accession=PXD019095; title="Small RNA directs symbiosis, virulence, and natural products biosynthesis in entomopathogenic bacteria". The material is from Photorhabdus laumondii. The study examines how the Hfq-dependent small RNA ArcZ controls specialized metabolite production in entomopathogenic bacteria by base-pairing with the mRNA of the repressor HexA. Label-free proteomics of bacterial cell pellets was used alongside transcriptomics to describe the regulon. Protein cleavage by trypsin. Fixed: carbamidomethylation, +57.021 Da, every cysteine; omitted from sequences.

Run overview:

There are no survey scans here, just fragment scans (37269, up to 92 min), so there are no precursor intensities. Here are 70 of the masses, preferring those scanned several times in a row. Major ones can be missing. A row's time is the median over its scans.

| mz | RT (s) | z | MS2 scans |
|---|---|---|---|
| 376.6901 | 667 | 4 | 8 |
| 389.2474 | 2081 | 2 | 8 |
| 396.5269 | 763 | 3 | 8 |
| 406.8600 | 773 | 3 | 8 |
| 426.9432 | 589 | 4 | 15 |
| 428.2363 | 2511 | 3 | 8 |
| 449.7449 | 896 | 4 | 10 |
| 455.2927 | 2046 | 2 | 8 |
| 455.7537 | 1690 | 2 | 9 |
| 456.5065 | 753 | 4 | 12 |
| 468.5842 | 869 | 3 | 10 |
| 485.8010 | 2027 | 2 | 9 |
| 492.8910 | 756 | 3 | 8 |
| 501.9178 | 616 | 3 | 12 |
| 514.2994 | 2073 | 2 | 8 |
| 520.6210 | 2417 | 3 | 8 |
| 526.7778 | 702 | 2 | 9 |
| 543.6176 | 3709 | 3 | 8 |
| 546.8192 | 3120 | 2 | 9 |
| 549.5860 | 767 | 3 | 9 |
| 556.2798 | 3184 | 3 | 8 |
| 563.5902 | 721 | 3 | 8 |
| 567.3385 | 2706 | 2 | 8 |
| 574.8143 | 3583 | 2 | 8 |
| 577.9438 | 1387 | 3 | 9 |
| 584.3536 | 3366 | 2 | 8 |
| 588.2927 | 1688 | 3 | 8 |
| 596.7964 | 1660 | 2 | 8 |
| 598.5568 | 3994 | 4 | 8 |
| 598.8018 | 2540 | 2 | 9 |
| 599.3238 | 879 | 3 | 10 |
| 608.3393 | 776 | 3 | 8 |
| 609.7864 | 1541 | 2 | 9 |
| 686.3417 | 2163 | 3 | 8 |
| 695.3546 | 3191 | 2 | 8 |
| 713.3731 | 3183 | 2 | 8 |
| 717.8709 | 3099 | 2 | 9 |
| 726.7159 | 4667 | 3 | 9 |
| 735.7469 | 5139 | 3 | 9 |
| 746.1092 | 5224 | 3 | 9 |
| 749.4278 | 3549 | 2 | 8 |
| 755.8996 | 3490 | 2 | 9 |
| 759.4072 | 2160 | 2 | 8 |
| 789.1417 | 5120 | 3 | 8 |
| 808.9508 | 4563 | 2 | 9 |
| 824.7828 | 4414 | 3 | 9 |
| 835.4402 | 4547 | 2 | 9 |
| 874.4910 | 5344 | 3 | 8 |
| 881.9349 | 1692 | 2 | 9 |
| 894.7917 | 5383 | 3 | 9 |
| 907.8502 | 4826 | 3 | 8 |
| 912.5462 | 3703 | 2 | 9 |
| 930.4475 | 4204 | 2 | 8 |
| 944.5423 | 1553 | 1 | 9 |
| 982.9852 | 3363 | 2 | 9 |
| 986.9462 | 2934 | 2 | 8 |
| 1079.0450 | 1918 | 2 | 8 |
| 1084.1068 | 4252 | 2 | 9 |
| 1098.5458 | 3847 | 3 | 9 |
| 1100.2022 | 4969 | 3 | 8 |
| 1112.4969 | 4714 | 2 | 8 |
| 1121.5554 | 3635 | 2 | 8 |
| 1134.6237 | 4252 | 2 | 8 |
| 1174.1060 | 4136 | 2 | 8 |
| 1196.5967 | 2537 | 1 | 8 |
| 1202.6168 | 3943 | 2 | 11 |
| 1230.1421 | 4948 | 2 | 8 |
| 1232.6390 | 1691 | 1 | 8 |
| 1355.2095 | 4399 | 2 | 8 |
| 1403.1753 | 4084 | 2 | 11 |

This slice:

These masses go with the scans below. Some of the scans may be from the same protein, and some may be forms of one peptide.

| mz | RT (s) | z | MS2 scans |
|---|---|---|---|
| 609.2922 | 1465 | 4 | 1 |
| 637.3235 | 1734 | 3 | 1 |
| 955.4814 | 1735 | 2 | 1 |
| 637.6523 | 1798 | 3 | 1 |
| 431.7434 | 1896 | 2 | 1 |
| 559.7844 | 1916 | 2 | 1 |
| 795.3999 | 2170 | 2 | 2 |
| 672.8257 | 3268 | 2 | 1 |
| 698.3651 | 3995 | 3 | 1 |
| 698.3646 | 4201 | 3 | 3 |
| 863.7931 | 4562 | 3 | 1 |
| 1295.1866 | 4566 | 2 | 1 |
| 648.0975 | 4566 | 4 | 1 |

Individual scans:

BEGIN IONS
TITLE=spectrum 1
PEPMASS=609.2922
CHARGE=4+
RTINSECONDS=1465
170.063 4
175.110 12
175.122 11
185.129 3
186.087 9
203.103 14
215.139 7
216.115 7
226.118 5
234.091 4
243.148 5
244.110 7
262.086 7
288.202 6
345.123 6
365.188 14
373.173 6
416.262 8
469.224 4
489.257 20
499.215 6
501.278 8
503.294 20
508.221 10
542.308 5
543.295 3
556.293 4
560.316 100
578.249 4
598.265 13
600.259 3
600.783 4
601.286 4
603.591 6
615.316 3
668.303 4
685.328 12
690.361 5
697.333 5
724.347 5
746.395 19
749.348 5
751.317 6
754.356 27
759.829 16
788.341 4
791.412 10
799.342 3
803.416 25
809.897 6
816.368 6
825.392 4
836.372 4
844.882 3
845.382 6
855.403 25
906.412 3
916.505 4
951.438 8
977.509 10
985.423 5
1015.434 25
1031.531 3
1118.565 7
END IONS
Assigned peaks: {"560.316": "y5", "803.416": "y7", "503.294": "y4", "746.395": "y6", "759.829": "b13^2", "365.188": "y6-NH3^2", "685.328": "b6", "175.122": "y1", "186.087": "b2", "416.262": "y3", "216.115": "internal GW-CO", "1118.565": "y10", "244.110": "internal GW", "845.382": "b15^2+i", "816.368": "b7", "751.317": "b13-NH3^2", "288.202": "y2", "809.897": "y14^2", "373.173": "internal SDIG", "542.308": "y5-H2O", "243.148": "y4-H2O^2", "668.303": "b6-NH3", "916.505": "y8", "836.372": "b15-NH3^2", "844.882": "b15^2", "799.342": "b7-NH3", "615.316": "y11-NH3^2", "1031.531": "y9", "543.295": "y5-NH3"}
Candidates: {"NANKQEMEENKSDIGWGSQIR": "99%"}
From: Peptide chain release factor 2 (prfB, A0A6L9JKN2)

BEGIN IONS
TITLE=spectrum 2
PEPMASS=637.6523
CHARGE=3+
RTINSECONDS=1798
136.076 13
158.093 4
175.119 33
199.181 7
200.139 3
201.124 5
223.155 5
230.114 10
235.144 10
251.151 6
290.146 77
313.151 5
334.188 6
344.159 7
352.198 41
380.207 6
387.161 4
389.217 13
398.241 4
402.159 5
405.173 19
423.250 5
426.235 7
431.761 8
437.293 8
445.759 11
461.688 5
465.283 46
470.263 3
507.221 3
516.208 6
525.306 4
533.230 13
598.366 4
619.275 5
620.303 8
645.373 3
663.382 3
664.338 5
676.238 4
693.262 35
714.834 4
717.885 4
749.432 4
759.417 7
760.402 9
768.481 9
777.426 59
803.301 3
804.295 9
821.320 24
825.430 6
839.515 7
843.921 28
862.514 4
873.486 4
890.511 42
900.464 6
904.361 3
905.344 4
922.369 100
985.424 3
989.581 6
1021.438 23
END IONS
Assigned peaks: {"922.369": "y7", "290.146": "y2", "777.426": "b7", "465.283": "b4", "890.511": "b8", "352.198": "b3", "693.262": "y5", "175.119": "y1", "821.320": "y6", "1021.438": "y8", "405.173": "y3", "533.230": "y4", "389.217": "b7^2", "445.759": "b8^2", "230.114": "internal TQ", "804.295": "y6-NH3", "760.402": "b7-NH3", "437.293": "a4", "426.235": "internal IPTN", "759.417": "b7-H2O", "334.188": "b3-H2O", "516.208": "y4-NH3", "251.151": "internal HI", "989.581": "b9", "380.207": "b7-H2O^2", "313.151": "internal PTN", "461.688": "y7^2", "201.124": "internal VT", "223.155": "internal HI-CO", "402.159": "y6-H2O^2", "676.238": "y5-NH3", "387.161": "y3-H2O", "862.514": "a8", "749.432": "a7", "905.344": "y7-NH3", "873.486": "b8-NH3", "714.834": "y12-H2O^2", "158.093": "y1-NH3", "525.306": "internal PTNIV", "663.382": "b6", "904.361": "y7-H2O", "645.373": "b6-H2O"}
Candidates: {"ITHIPTNIVTQCQN(deam)DR": "99%"}
From: Peptide chain release factor 2 (prfB, A0A6L9JKN2)

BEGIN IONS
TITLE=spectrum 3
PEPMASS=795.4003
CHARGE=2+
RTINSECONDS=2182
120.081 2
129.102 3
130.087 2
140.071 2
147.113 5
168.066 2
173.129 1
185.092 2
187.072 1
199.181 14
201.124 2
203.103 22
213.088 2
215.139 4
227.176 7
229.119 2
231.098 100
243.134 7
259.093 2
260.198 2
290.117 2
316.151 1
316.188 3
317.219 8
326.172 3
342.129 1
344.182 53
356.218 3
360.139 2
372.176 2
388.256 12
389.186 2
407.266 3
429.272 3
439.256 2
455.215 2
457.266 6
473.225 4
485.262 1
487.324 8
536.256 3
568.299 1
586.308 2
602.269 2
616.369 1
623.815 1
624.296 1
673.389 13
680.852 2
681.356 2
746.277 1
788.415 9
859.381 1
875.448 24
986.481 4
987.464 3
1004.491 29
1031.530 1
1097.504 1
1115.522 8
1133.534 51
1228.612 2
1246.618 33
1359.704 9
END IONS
Assigned peaks: {"231.098": "b2", "344.182": "b3", "1133.534": "y11", "1246.618": "y12", "1004.491": "y10", "875.448": "y9", "203.103": "a2", "199.181": "internal II-CO", "673.389": "y7", "388.256": "y4", "1359.704": "y13", "788.415": "y8", "1115.522": "y11-H2O", "487.324": "y5", "317.219": "y3", "227.176": "internal II", "243.134": "internal EI", "457.266": "b4", "147.113": "y1", "215.139": "internal EI-CO", "986.481": "y10-H2O", "326.172": "b3-H2O", "356.218": "internal EII", "129.102": "y1-H2O", "429.272": "a4", "987.464": "y10-NH3", "316.188": "a3", "586.308": "b5", "372.176": "internal IEE", "201.124": "internal EV-CO", "130.087": "y1-NH3", "260.198": "y2", "1228.612": "y12-H2O", "229.119": "internal EV", "259.093": "internal EE", "213.088": "b2-H2O", "439.256": "b4-H2O", "568.299": "b5-H2O", "187.072": "internal GE", "623.815": "y12^2", "616.369": "y6", "485.262": "internal EIIE"}
Candidates: {"TEIIEESDGEVAGLK": "99%"}
From: Peptide chain release factor 2 (prfB, A0A6L9JKN2)

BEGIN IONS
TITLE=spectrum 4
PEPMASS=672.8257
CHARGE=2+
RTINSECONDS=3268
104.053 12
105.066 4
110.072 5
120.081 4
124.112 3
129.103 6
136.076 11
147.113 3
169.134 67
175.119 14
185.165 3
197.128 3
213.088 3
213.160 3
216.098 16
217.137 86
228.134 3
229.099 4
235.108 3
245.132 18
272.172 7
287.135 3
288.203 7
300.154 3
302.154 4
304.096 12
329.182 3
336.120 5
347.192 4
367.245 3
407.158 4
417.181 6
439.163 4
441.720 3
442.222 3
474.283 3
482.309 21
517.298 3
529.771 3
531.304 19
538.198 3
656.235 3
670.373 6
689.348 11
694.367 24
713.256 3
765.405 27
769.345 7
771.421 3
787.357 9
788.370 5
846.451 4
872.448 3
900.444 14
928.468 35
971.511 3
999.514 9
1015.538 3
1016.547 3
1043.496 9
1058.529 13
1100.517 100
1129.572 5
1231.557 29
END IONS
Assigned peaks: {"1100.517": "y9", "217.137": "a2", "928.468": "y7", "1231.557": "y10", "765.405": "y6", "694.367": "y5", "531.304": "y4", "245.132": "b2", "175.119": "y1", "104.053": "immonium M", "304.096": "internal MGD", "136.076": "immonium Y", "1043.496": "y8", "288.203": "y2", "417.181": "b4", "336.120": "internal GDY", "302.154": "b3", "407.158": "internal GDYA", "235.108": "internal YA", "474.283": "y3"}
Candidates: {"IMGDYAYGWLR": "99%"}
From: Peptide chain release factor 2 (prfB, A0A6L9JKN2)

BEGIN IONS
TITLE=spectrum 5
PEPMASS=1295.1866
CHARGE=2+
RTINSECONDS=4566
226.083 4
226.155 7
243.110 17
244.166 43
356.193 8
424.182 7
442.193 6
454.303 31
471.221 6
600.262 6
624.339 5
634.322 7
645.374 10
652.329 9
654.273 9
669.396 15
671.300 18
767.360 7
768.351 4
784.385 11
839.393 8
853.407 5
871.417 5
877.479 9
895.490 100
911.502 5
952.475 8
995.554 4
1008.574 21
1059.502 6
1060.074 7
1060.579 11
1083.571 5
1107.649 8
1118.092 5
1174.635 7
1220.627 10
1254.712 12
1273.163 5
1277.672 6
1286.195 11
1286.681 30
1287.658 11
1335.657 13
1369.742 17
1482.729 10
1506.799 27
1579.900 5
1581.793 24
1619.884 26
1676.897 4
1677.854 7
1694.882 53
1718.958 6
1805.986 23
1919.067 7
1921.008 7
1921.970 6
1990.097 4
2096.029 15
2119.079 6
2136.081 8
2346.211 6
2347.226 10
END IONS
Assigned peaks: {"895.490": "y9", "1694.882": "b15", "244.166": "y2", "454.303": "y4", "1286.681": "precursor-NH3^2", "1506.799": "y14", "1619.884": "y15", "1581.793": "b14", "1805.986": "y17", "1008.574": "y10", "671.300": "b6", "1369.742": "y13", "243.110": "b2", "669.396": "y7", "1335.657": "b12", "1254.712": "y12", "1060.579": "y20^2+i", "784.385": "b7", "2347.226": "b22+i", "1482.729": "b13", "1220.627": "b11", "877.479": "y9-H2O", "654.273": "b6-NH3", "952.475": "b9-H2O", "356.193": "b3", "1107.649": "y11", "2136.081": "b20", "1919.067": "y18", "1060.074": "y20^2", "226.155": "y2-H2O", "1677.854": "b15-NH3", "767.360": "b7-NH3", "1718.958": "y16", "600.262": "b5", "471.221": "b4", "442.193": "internal PEGGT", "2346.211": "b22", "1083.571": "b10", "853.407": "b8-H2O", "871.417": "b8", "226.083": "b2-NH3", "1990.097": "y19", "995.554": "y19^2", "768.351": "b7-NH3+i"}
Candidates: {"NQLDEAISVLHDFVIPEGGTPLPK": "99%"}
From: Alpha/beta hydrolase (GPY51_18840, A0A6L9JT60)

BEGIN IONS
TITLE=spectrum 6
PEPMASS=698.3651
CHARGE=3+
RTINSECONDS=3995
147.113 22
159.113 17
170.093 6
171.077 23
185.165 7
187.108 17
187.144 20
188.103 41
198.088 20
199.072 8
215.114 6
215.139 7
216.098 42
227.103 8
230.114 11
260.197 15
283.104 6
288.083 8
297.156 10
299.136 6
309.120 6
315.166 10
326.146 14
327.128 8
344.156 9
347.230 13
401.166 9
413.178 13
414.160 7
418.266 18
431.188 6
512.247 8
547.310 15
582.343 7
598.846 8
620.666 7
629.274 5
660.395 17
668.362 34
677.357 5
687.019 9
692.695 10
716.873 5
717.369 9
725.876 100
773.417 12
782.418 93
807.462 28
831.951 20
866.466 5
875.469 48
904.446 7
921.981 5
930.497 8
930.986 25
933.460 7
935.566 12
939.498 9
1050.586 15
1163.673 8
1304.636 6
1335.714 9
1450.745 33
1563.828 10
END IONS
Assigned peaks: {"725.876": "y13^2", "782.418": "y14^2", "875.469": "y16^2", "216.098": "b2", "188.103": "a2", "668.362": "y12^2", "1450.745": "y13", "807.462": "y7", "930.986": "y17-NH3^2", "147.113": "y1", "831.951": "y15^2", "198.088": "b2-H2O", "418.266": "y4", "660.395": "y6", "159.113": "internal SV-CO", "187.108": "internal SV", "547.310": "y5", "1050.586": "y9", "260.197": "y2", "326.146": "b3-H2O", "347.230": "y3", "413.178": "b4-H2O", "773.417": "y14-H2O^2", "935.566": "y8", "230.114": "internal TQ", "692.695": "precursor-NH3^3", "1563.828": "y14", "297.156": "internal QSV-H2O", "315.166": "internal QSV", "344.156": "b3", "939.498": "y17^2", "1335.714": "y12", "717.369": "y13-H2O^2+i", "401.166": "internal LDGD", "512.247": "b5-H2O", "199.072": "b2-NH3", "930.497": "y17-H2O^2", "288.083": "internal DGD", "327.128": "b3-NH3", "1163.673": "y10", "582.343": "y10^2", "414.160": "b4-NH3", "431.188": "b4", "716.873": "y13-H2O^2", "866.466": "y16-H2O^2"}
Candidates: {"NTQSVLDGDLDKFIEASLK": "99%"}
From: Peptide chain release factor 2 (prfB, A0A6L9JKN2)

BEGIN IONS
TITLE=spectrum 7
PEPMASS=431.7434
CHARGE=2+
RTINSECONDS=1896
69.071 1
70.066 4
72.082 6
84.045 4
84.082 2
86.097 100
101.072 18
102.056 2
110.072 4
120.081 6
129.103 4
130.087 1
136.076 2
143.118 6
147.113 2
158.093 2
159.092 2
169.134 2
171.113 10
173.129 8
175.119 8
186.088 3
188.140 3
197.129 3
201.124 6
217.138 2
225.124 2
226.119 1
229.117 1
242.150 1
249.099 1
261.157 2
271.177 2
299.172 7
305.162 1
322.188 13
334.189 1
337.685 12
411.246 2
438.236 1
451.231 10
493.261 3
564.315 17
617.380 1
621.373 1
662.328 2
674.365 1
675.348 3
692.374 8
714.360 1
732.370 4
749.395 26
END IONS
Assigned peaks: {"86.097": "immonium L/I", "749.395": "y6", "101.072": "immonium Q", "564.315": "y4", "322.188": "y2", "337.685": "y5-H2O^2", "171.113": "b2", "451.231": "y3", "175.119": "y1", "692.374": "y5", "299.172": "b3", "143.118": "a2", "120.081": "immonium F", "84.045": "immonium E-H2O", "732.370": "y6-NH3", "186.088": "internal GQ", "675.348": "y5-NH3", "102.056": "immonium E", "158.093": "y1-NH3", "271.177": "a3", "305.162": "y2-NH3", "674.365": "y5-H2O", "242.150": "internal QL"}
Candidates: {"LGQLEFR": "99%"}
From: Peptide chain release factor 2 (prfB, A0A6L9JKN2)

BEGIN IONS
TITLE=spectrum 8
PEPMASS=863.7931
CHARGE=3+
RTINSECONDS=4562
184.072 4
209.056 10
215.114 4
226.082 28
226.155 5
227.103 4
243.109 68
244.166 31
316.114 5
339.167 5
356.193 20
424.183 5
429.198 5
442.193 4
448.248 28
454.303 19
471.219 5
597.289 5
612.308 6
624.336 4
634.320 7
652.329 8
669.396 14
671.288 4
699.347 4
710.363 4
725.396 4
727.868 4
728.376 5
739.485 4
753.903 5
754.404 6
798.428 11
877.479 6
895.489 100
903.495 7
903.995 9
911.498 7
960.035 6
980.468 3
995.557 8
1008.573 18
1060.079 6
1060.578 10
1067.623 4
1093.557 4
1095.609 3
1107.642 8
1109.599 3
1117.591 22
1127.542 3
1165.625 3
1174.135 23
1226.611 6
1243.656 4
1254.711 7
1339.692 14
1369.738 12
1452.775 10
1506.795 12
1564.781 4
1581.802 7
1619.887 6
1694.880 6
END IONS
Same neutral mass as scan 5, at another charge and at about the same time. Shared peaks include scan 5's y10, y11, y12, y13, y14, y15, y19^2 and y20^2.
Assigned peaks: {"895.489": "y9", "243.109": "b2", "244.166": "y2", "226.082": "b2-NH3", "448.248": "y9^2", "1174.135": "y22^2", "1117.591": "y21^2", "356.193": "b3", "454.303": "y4", "1008.573": "y10", "669.396": "y7", "1506.795": "y14", "1369.738": "y13", "1060.578": "y20^2+i", "903.995": "y17^2+i", "1107.642": "y11", "995.557": "y19^2", "1254.711": "y12", "903.495": "y17^2", "1581.802": "b14", "1060.079": "y20^2", "877.479": "y9-H2O", "754.404": "y14^2+i", "960.035": "y18^2", "1619.887": "y15", "1694.880": "b15", "753.903": "y14^2", "471.219": "b4", "429.198": "internal LDEA", "316.114": "internal DEA", "226.155": "y2-H2O", "339.167": "b3-NH3", "442.193": "internal PEGGT", "227.103": "internal PE", "215.114": "a2", "1165.625": "y22-NH3^2"}
Candidates: {"NQLDEAISVLHDFVIPEGGTPLPK": "99%"}
From: Alpha/beta hydrolase (GPY51_18840, A0A6L9JT60)

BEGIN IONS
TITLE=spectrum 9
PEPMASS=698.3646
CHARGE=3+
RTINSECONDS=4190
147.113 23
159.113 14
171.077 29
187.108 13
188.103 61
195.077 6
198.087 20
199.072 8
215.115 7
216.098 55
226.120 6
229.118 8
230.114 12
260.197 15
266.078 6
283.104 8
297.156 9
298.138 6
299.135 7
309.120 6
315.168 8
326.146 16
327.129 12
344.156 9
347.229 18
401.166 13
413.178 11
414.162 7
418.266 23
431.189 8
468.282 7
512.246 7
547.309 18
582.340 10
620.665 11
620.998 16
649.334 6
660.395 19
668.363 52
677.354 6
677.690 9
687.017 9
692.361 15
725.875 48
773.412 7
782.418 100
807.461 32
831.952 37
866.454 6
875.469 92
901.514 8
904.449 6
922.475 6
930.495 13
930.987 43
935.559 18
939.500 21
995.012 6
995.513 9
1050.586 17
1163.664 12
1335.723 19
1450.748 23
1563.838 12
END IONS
Same precursor as scan 6, but 3 min later. Recurring here: that scan's y12^2, y13, y13^2, y14, y14^2, y15^2, y16^2 and y17^2.
Assigned peaks: {"782.418": "y14^2", "875.469": "y16^2", "188.103": "a2", "216.098": "b2", "668.363": "y12^2", "725.875": "y13^2", "930.987": "y17-NH3^2", "831.952": "y15^2", "807.461": "y7", "147.113": "y1", "418.266": "y4", "1450.748": "y13", "939.500": "y17^2", "198.087": "b2-H2O", "1335.723": "y12", "660.395": "y6", "547.309": "y5", "935.559": "y8", "347.229": "y3", "1050.586": "y9", "326.146": "b3-H2O", "692.361": "precursor-H2O^3", "260.197": "y2", "159.113": "internal SV-CO", "401.166": "internal LDGD", "930.495": "y17-H2O^2", "187.108": "internal SV", "1163.664": "y10", "1563.838": "y14", "327.129": "b3-NH3", "230.114": "internal TQ", "413.178": "b4-H2O", "582.340": "y10^2", "344.156": "b3", "297.156": "internal QSV-H2O", "199.072": "b2-NH3", "431.189": "b4", "315.168": "internal QSV", "229.118": "internal LD", "512.246": "b5-H2O", "414.162": "b4-NH3", "773.412": "y14-H2O^2", "468.282": "y8^2"}
Candidates: {"NTQSVLDGDLDKFIEASLK": "99%"}
From: Peptide chain release factor 2 (prfB, A0A6L9JKN2)

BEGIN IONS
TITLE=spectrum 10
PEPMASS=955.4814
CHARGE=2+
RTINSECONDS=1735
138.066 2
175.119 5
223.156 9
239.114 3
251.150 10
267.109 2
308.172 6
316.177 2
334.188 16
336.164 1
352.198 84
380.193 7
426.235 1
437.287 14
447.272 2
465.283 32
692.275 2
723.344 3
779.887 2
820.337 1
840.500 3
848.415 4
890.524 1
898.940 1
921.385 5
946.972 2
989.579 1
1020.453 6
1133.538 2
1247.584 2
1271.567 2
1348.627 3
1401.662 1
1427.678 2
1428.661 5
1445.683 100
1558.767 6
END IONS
Relative to scan 2, the neutral mass is about 0.99 Da lighter. Recurring here: that scan's b3, b4, b9 and y1. Shifted by that mass: that scan's y5 to 692.275, y6 to 820.337, y7 to 921.385, y8 to 1020.453.
Assigned peaks: {"1445.683": "y12", "352.198": "b3", "465.283": "b4", "334.188": "b3-H2O", "437.287": "a4", "251.150": "internal HI", "223.156": "internal HI-CO", "1558.767": "y13", "1020.453": "y8", "921.385": "y7", "175.119": "y1", "1428.661": "y12-NH3", "848.415": "y14^2", "723.344": "y12^2", "239.114": "internal TH", "1348.627": "y11", "1427.678": "y12-H2O", "1247.584": "y10", "1133.538": "y9", "946.972": "precursor-NH3^2", "779.887": "y13^2", "692.275": "y5", "447.272": "b4-H2O", "820.337": "y6", "898.940": "y15^2", "426.235": "internal IPTN", "989.579": "b9"}
Candidates: {"ITHIPTNIVTQCQNDR": "99%"}
From: Peptide chain release factor 2 (prfB, A0A6L9JKN2)

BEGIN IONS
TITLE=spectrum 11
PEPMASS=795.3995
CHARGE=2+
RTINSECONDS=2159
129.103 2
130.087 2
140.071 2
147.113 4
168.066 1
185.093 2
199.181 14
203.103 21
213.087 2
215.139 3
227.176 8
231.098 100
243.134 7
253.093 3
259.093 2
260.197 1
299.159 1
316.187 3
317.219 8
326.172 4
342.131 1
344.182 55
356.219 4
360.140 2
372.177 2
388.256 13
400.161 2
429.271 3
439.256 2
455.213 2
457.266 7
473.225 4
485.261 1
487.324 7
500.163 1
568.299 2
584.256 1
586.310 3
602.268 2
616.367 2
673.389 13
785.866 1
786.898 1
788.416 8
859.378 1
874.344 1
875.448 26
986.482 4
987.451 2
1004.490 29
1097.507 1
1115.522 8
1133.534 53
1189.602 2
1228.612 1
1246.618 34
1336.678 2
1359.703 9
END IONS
Same precursor as scan 3 and at about the same time. Recurring here: scan 3's y6, y7, y8, y9, y10, y11, y12 and y13.
Assigned peaks: {"231.098": "b2", "344.182": "b3", "1133.534": "y11", "1246.618": "y12", "1004.490": "y10", "875.448": "y9", "203.103": "a2", "199.181": "internal II-CO", "673.389": "y7", "388.256": "y4", "1359.703": "y13", "788.416": "y8", "1115.522": "y11-H2O", "317.219": "y3", "227.176": "internal II", "243.134": "internal EI", "457.266": "b4", "487.324": "y5", "147.113": "y1", "986.482": "y10-H2O", "326.172": "b3-H2O", "356.219": "internal EII", "215.139": "internal EI-CO", "429.271": "a4", "316.187": "a3", "586.310": "b5", "372.177": "internal IEE", "213.087": "b2-H2O", "129.103": "y1-H2O", "616.367": "y6", "439.256": "b4-H2O", "130.087": "y1-NH3", "259.093": "internal EE", "568.299": "b5-H2O", "260.197": "y2", "1228.612": "y12-H2O", "485.261": "internal EIIE"}
Candidates: {"TEIIEESDGEVAGLK": "99%"}
From: Peptide chain release factor 2 (prfB, A0A6L9JKN2)

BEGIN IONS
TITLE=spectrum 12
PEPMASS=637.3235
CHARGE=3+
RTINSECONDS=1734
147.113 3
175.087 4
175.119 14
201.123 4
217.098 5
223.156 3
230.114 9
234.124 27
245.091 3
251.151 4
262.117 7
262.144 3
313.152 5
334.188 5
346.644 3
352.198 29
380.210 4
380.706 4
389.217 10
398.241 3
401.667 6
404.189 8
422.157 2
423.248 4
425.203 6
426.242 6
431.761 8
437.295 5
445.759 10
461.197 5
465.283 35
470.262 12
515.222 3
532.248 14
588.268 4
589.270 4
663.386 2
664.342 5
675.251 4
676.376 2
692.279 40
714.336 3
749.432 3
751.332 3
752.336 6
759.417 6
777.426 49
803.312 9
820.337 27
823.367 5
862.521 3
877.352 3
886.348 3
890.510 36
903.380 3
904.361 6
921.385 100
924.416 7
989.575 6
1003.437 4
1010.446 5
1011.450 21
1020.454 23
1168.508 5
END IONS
The same neutral mass as scan 10, in a different charge state and at about the same time. Shared peaks include scan 10's b3, b4, b9, y1, y5, y6, y7 and y8.
Assigned peaks: {"921.385": "y7", "777.426": "b7", "692.279": "y5", "890.510": "b8", "465.283": "b4", "352.198": "b3", "820.337": "y6", "1020.454": "y8", "532.248": "y4", "175.119": "y1", "389.217": "b7^2", "445.759": "b8^2", "803.312": "y6-NH3", "230.114": "internal TQ", "404.189": "y3", "759.417": "b7-H2O", "904.361": "y7-NH3", "426.242": "internal IPTN", "401.667": "y6-H2O^2", "989.575": "b9", "437.295": "a4", "461.197": "y7^2", "334.188": "b3-H2O", "313.152": "internal PTN", "251.151": "internal HI", "201.123": "internal VT", "380.210": "b7-H2O^2", "675.251": "y5-NH3", "380.706": "b7-NH3^2", "1003.437": "y8-NH3", "714.336": "y12-H2O^2", "515.222": "y4-NH3", "223.156": "internal HI-CO", "749.432": "a7", "862.521": "a8", "903.380": "y7-H2O", "346.644": "y5^2", "663.386": "b6"}
Candidates: {"ITHIPTNIVTQCQNDR": "98%"}
From: Peptide chain release factor 2 (prfB, A0A6L9JKN2)
Further peaks fit a co-eluting peptide: NFSTAYYYDK, charge 2, m/z 636.28; its peaks: y1 147.113, b2 262.117, y2 262.144, y3 425.203, y4 588.268, y5 751.332, y8 1010.446

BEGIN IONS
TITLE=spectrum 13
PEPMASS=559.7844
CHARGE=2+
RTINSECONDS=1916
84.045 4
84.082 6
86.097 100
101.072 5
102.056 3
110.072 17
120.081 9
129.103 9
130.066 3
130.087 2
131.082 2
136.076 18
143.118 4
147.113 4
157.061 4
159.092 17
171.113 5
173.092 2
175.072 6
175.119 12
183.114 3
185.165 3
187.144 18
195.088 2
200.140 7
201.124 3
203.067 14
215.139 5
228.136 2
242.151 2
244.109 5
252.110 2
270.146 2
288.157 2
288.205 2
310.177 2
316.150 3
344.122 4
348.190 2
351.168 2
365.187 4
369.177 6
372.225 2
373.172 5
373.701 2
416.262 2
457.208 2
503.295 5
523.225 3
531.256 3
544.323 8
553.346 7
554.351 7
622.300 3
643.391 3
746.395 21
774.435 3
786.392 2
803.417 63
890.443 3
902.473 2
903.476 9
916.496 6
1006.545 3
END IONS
Compared with scan 1, this peptide measures about 1315.59 Da lighter. The peaks in common include that scan's y1, y2, y3, y4, y6, y7 and y8.
Assigned peaks: {"86.097": "immonium L/I", "803.417": "y7", "746.395": "y6", "159.092": "immonium W", "203.067": "b2", "175.119": "y1", "175.072": "a2", "916.496": "y8", "373.172": "b4", "503.295": "y4", "244.109": "internal GW", "101.072": "immonium Q", "171.113": "internal IG", "365.187": "y6-NH3^2", "84.045": "immonium Q-NH3", "143.118": "internal IG-CO", "316.150": "b3", "242.151": "internal QI", "786.392": "y7-NH3", "416.262": "y3", "373.701": "y6^2", "288.157": "a3", "288.205": "y2"}
Candidates: {"SDIGWGSQIR": "99%"}
From: Peptide chain release factor 2 (prfB, A0A6L9JKN2)

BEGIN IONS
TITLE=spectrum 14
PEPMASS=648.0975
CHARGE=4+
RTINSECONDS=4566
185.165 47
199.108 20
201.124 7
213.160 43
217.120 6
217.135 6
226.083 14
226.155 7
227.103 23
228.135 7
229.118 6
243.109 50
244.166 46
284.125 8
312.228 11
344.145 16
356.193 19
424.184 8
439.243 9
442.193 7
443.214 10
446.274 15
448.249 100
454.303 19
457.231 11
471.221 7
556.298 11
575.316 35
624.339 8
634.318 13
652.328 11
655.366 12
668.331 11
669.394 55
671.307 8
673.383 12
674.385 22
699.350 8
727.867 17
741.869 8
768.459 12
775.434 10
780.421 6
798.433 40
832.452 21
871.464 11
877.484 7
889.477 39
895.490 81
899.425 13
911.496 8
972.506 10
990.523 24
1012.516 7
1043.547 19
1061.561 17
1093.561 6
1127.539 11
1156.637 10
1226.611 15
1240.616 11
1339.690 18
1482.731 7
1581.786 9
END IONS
Same neutral mass as scan 5, at another charge and at about the same time. Recurring here: that scan's b4, b6, b13, b14, y2, y4, y7 and y9.
Assigned peaks: {"448.249": "y9^2", "895.490": "y9", "669.394": "y7", "243.109": "b2", "185.165": "internal VL-CO", "244.166": "y2", "213.160": "internal VL", "798.433": "y8", "227.103": "internal PE", "199.108": "internal TP", "454.303": "y4", "356.193": "b3", "226.083": "b2-NH3", "668.331": "b12^2", "1581.786": "b14", "439.243": "y9-H2O^2", "741.869": "b13^2", "284.125": "internal PEG", "671.307": "b6", "877.484": "y9-H2O", "442.193": "internal PEGGT", "1482.731": "b13", "226.155": "y2-H2O", "471.221": "b4", "201.124": "internal IS", "780.421": "y8-H2O", "229.118": "internal LD"}
Candidates: {"NQLDEAISVLHDFVIPEGGTPLPK": "99%"}
From: Alpha/beta hydrolase (GPY51_18840, A0A6L9JT60)

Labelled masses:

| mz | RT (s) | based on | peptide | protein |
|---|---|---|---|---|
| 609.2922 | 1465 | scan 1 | NANKQEMEENKSDIGWGSQIR | prfB |
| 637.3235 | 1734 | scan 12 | ITHIPTNIVTQCQNDR | prfB |
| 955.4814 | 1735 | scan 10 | ITHIPTNIVTQCQNDR | prfB |
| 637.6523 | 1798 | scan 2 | ITHIPTNIVTQCQN(deam)DR | prfB |
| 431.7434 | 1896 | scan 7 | LGQLEFR | prfB |
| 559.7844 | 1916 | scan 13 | SDIGWGSQIR | prfB |
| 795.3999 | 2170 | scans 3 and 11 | TEIIEESDGEVAGLK | prfB |
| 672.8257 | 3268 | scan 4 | IMGDYAYGWLR | prfB |
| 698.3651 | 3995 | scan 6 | NTQSVLDGDLDKFIEASLK | prfB |
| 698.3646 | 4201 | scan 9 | NTQSVLDGDLDKFIEASLK | prfB |
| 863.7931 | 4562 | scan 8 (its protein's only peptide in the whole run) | NQLDEAISVLHDFVIPEGGTPLPK | Alpha/beta hydrolase (A0A6L9JT60) (rests on one peptide) |
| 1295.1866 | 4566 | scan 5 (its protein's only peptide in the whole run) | NQLDEAISVLHDFVIPEGGTPLPK | Alpha/beta hydrolase (A0A6L9JT60) (rests on one peptide) |
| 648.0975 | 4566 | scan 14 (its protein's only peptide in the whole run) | NQLDEAISVLHDFVIPEGGTPLPK | Alpha/beta hydrolase (A0A6L9JT60) (rests on one peptide) |

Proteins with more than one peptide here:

- Scans 1, 2, 3, 4, 6, 7, 9, 10, 11, 12 and 13: 7 peptides of Peptide chain release factor 2 (prfB, A0A6L9JKN2). These scans cover residues 110-116, 163-177, 183-193, 263-278, 304-324 and 344-362 of its 365 residues.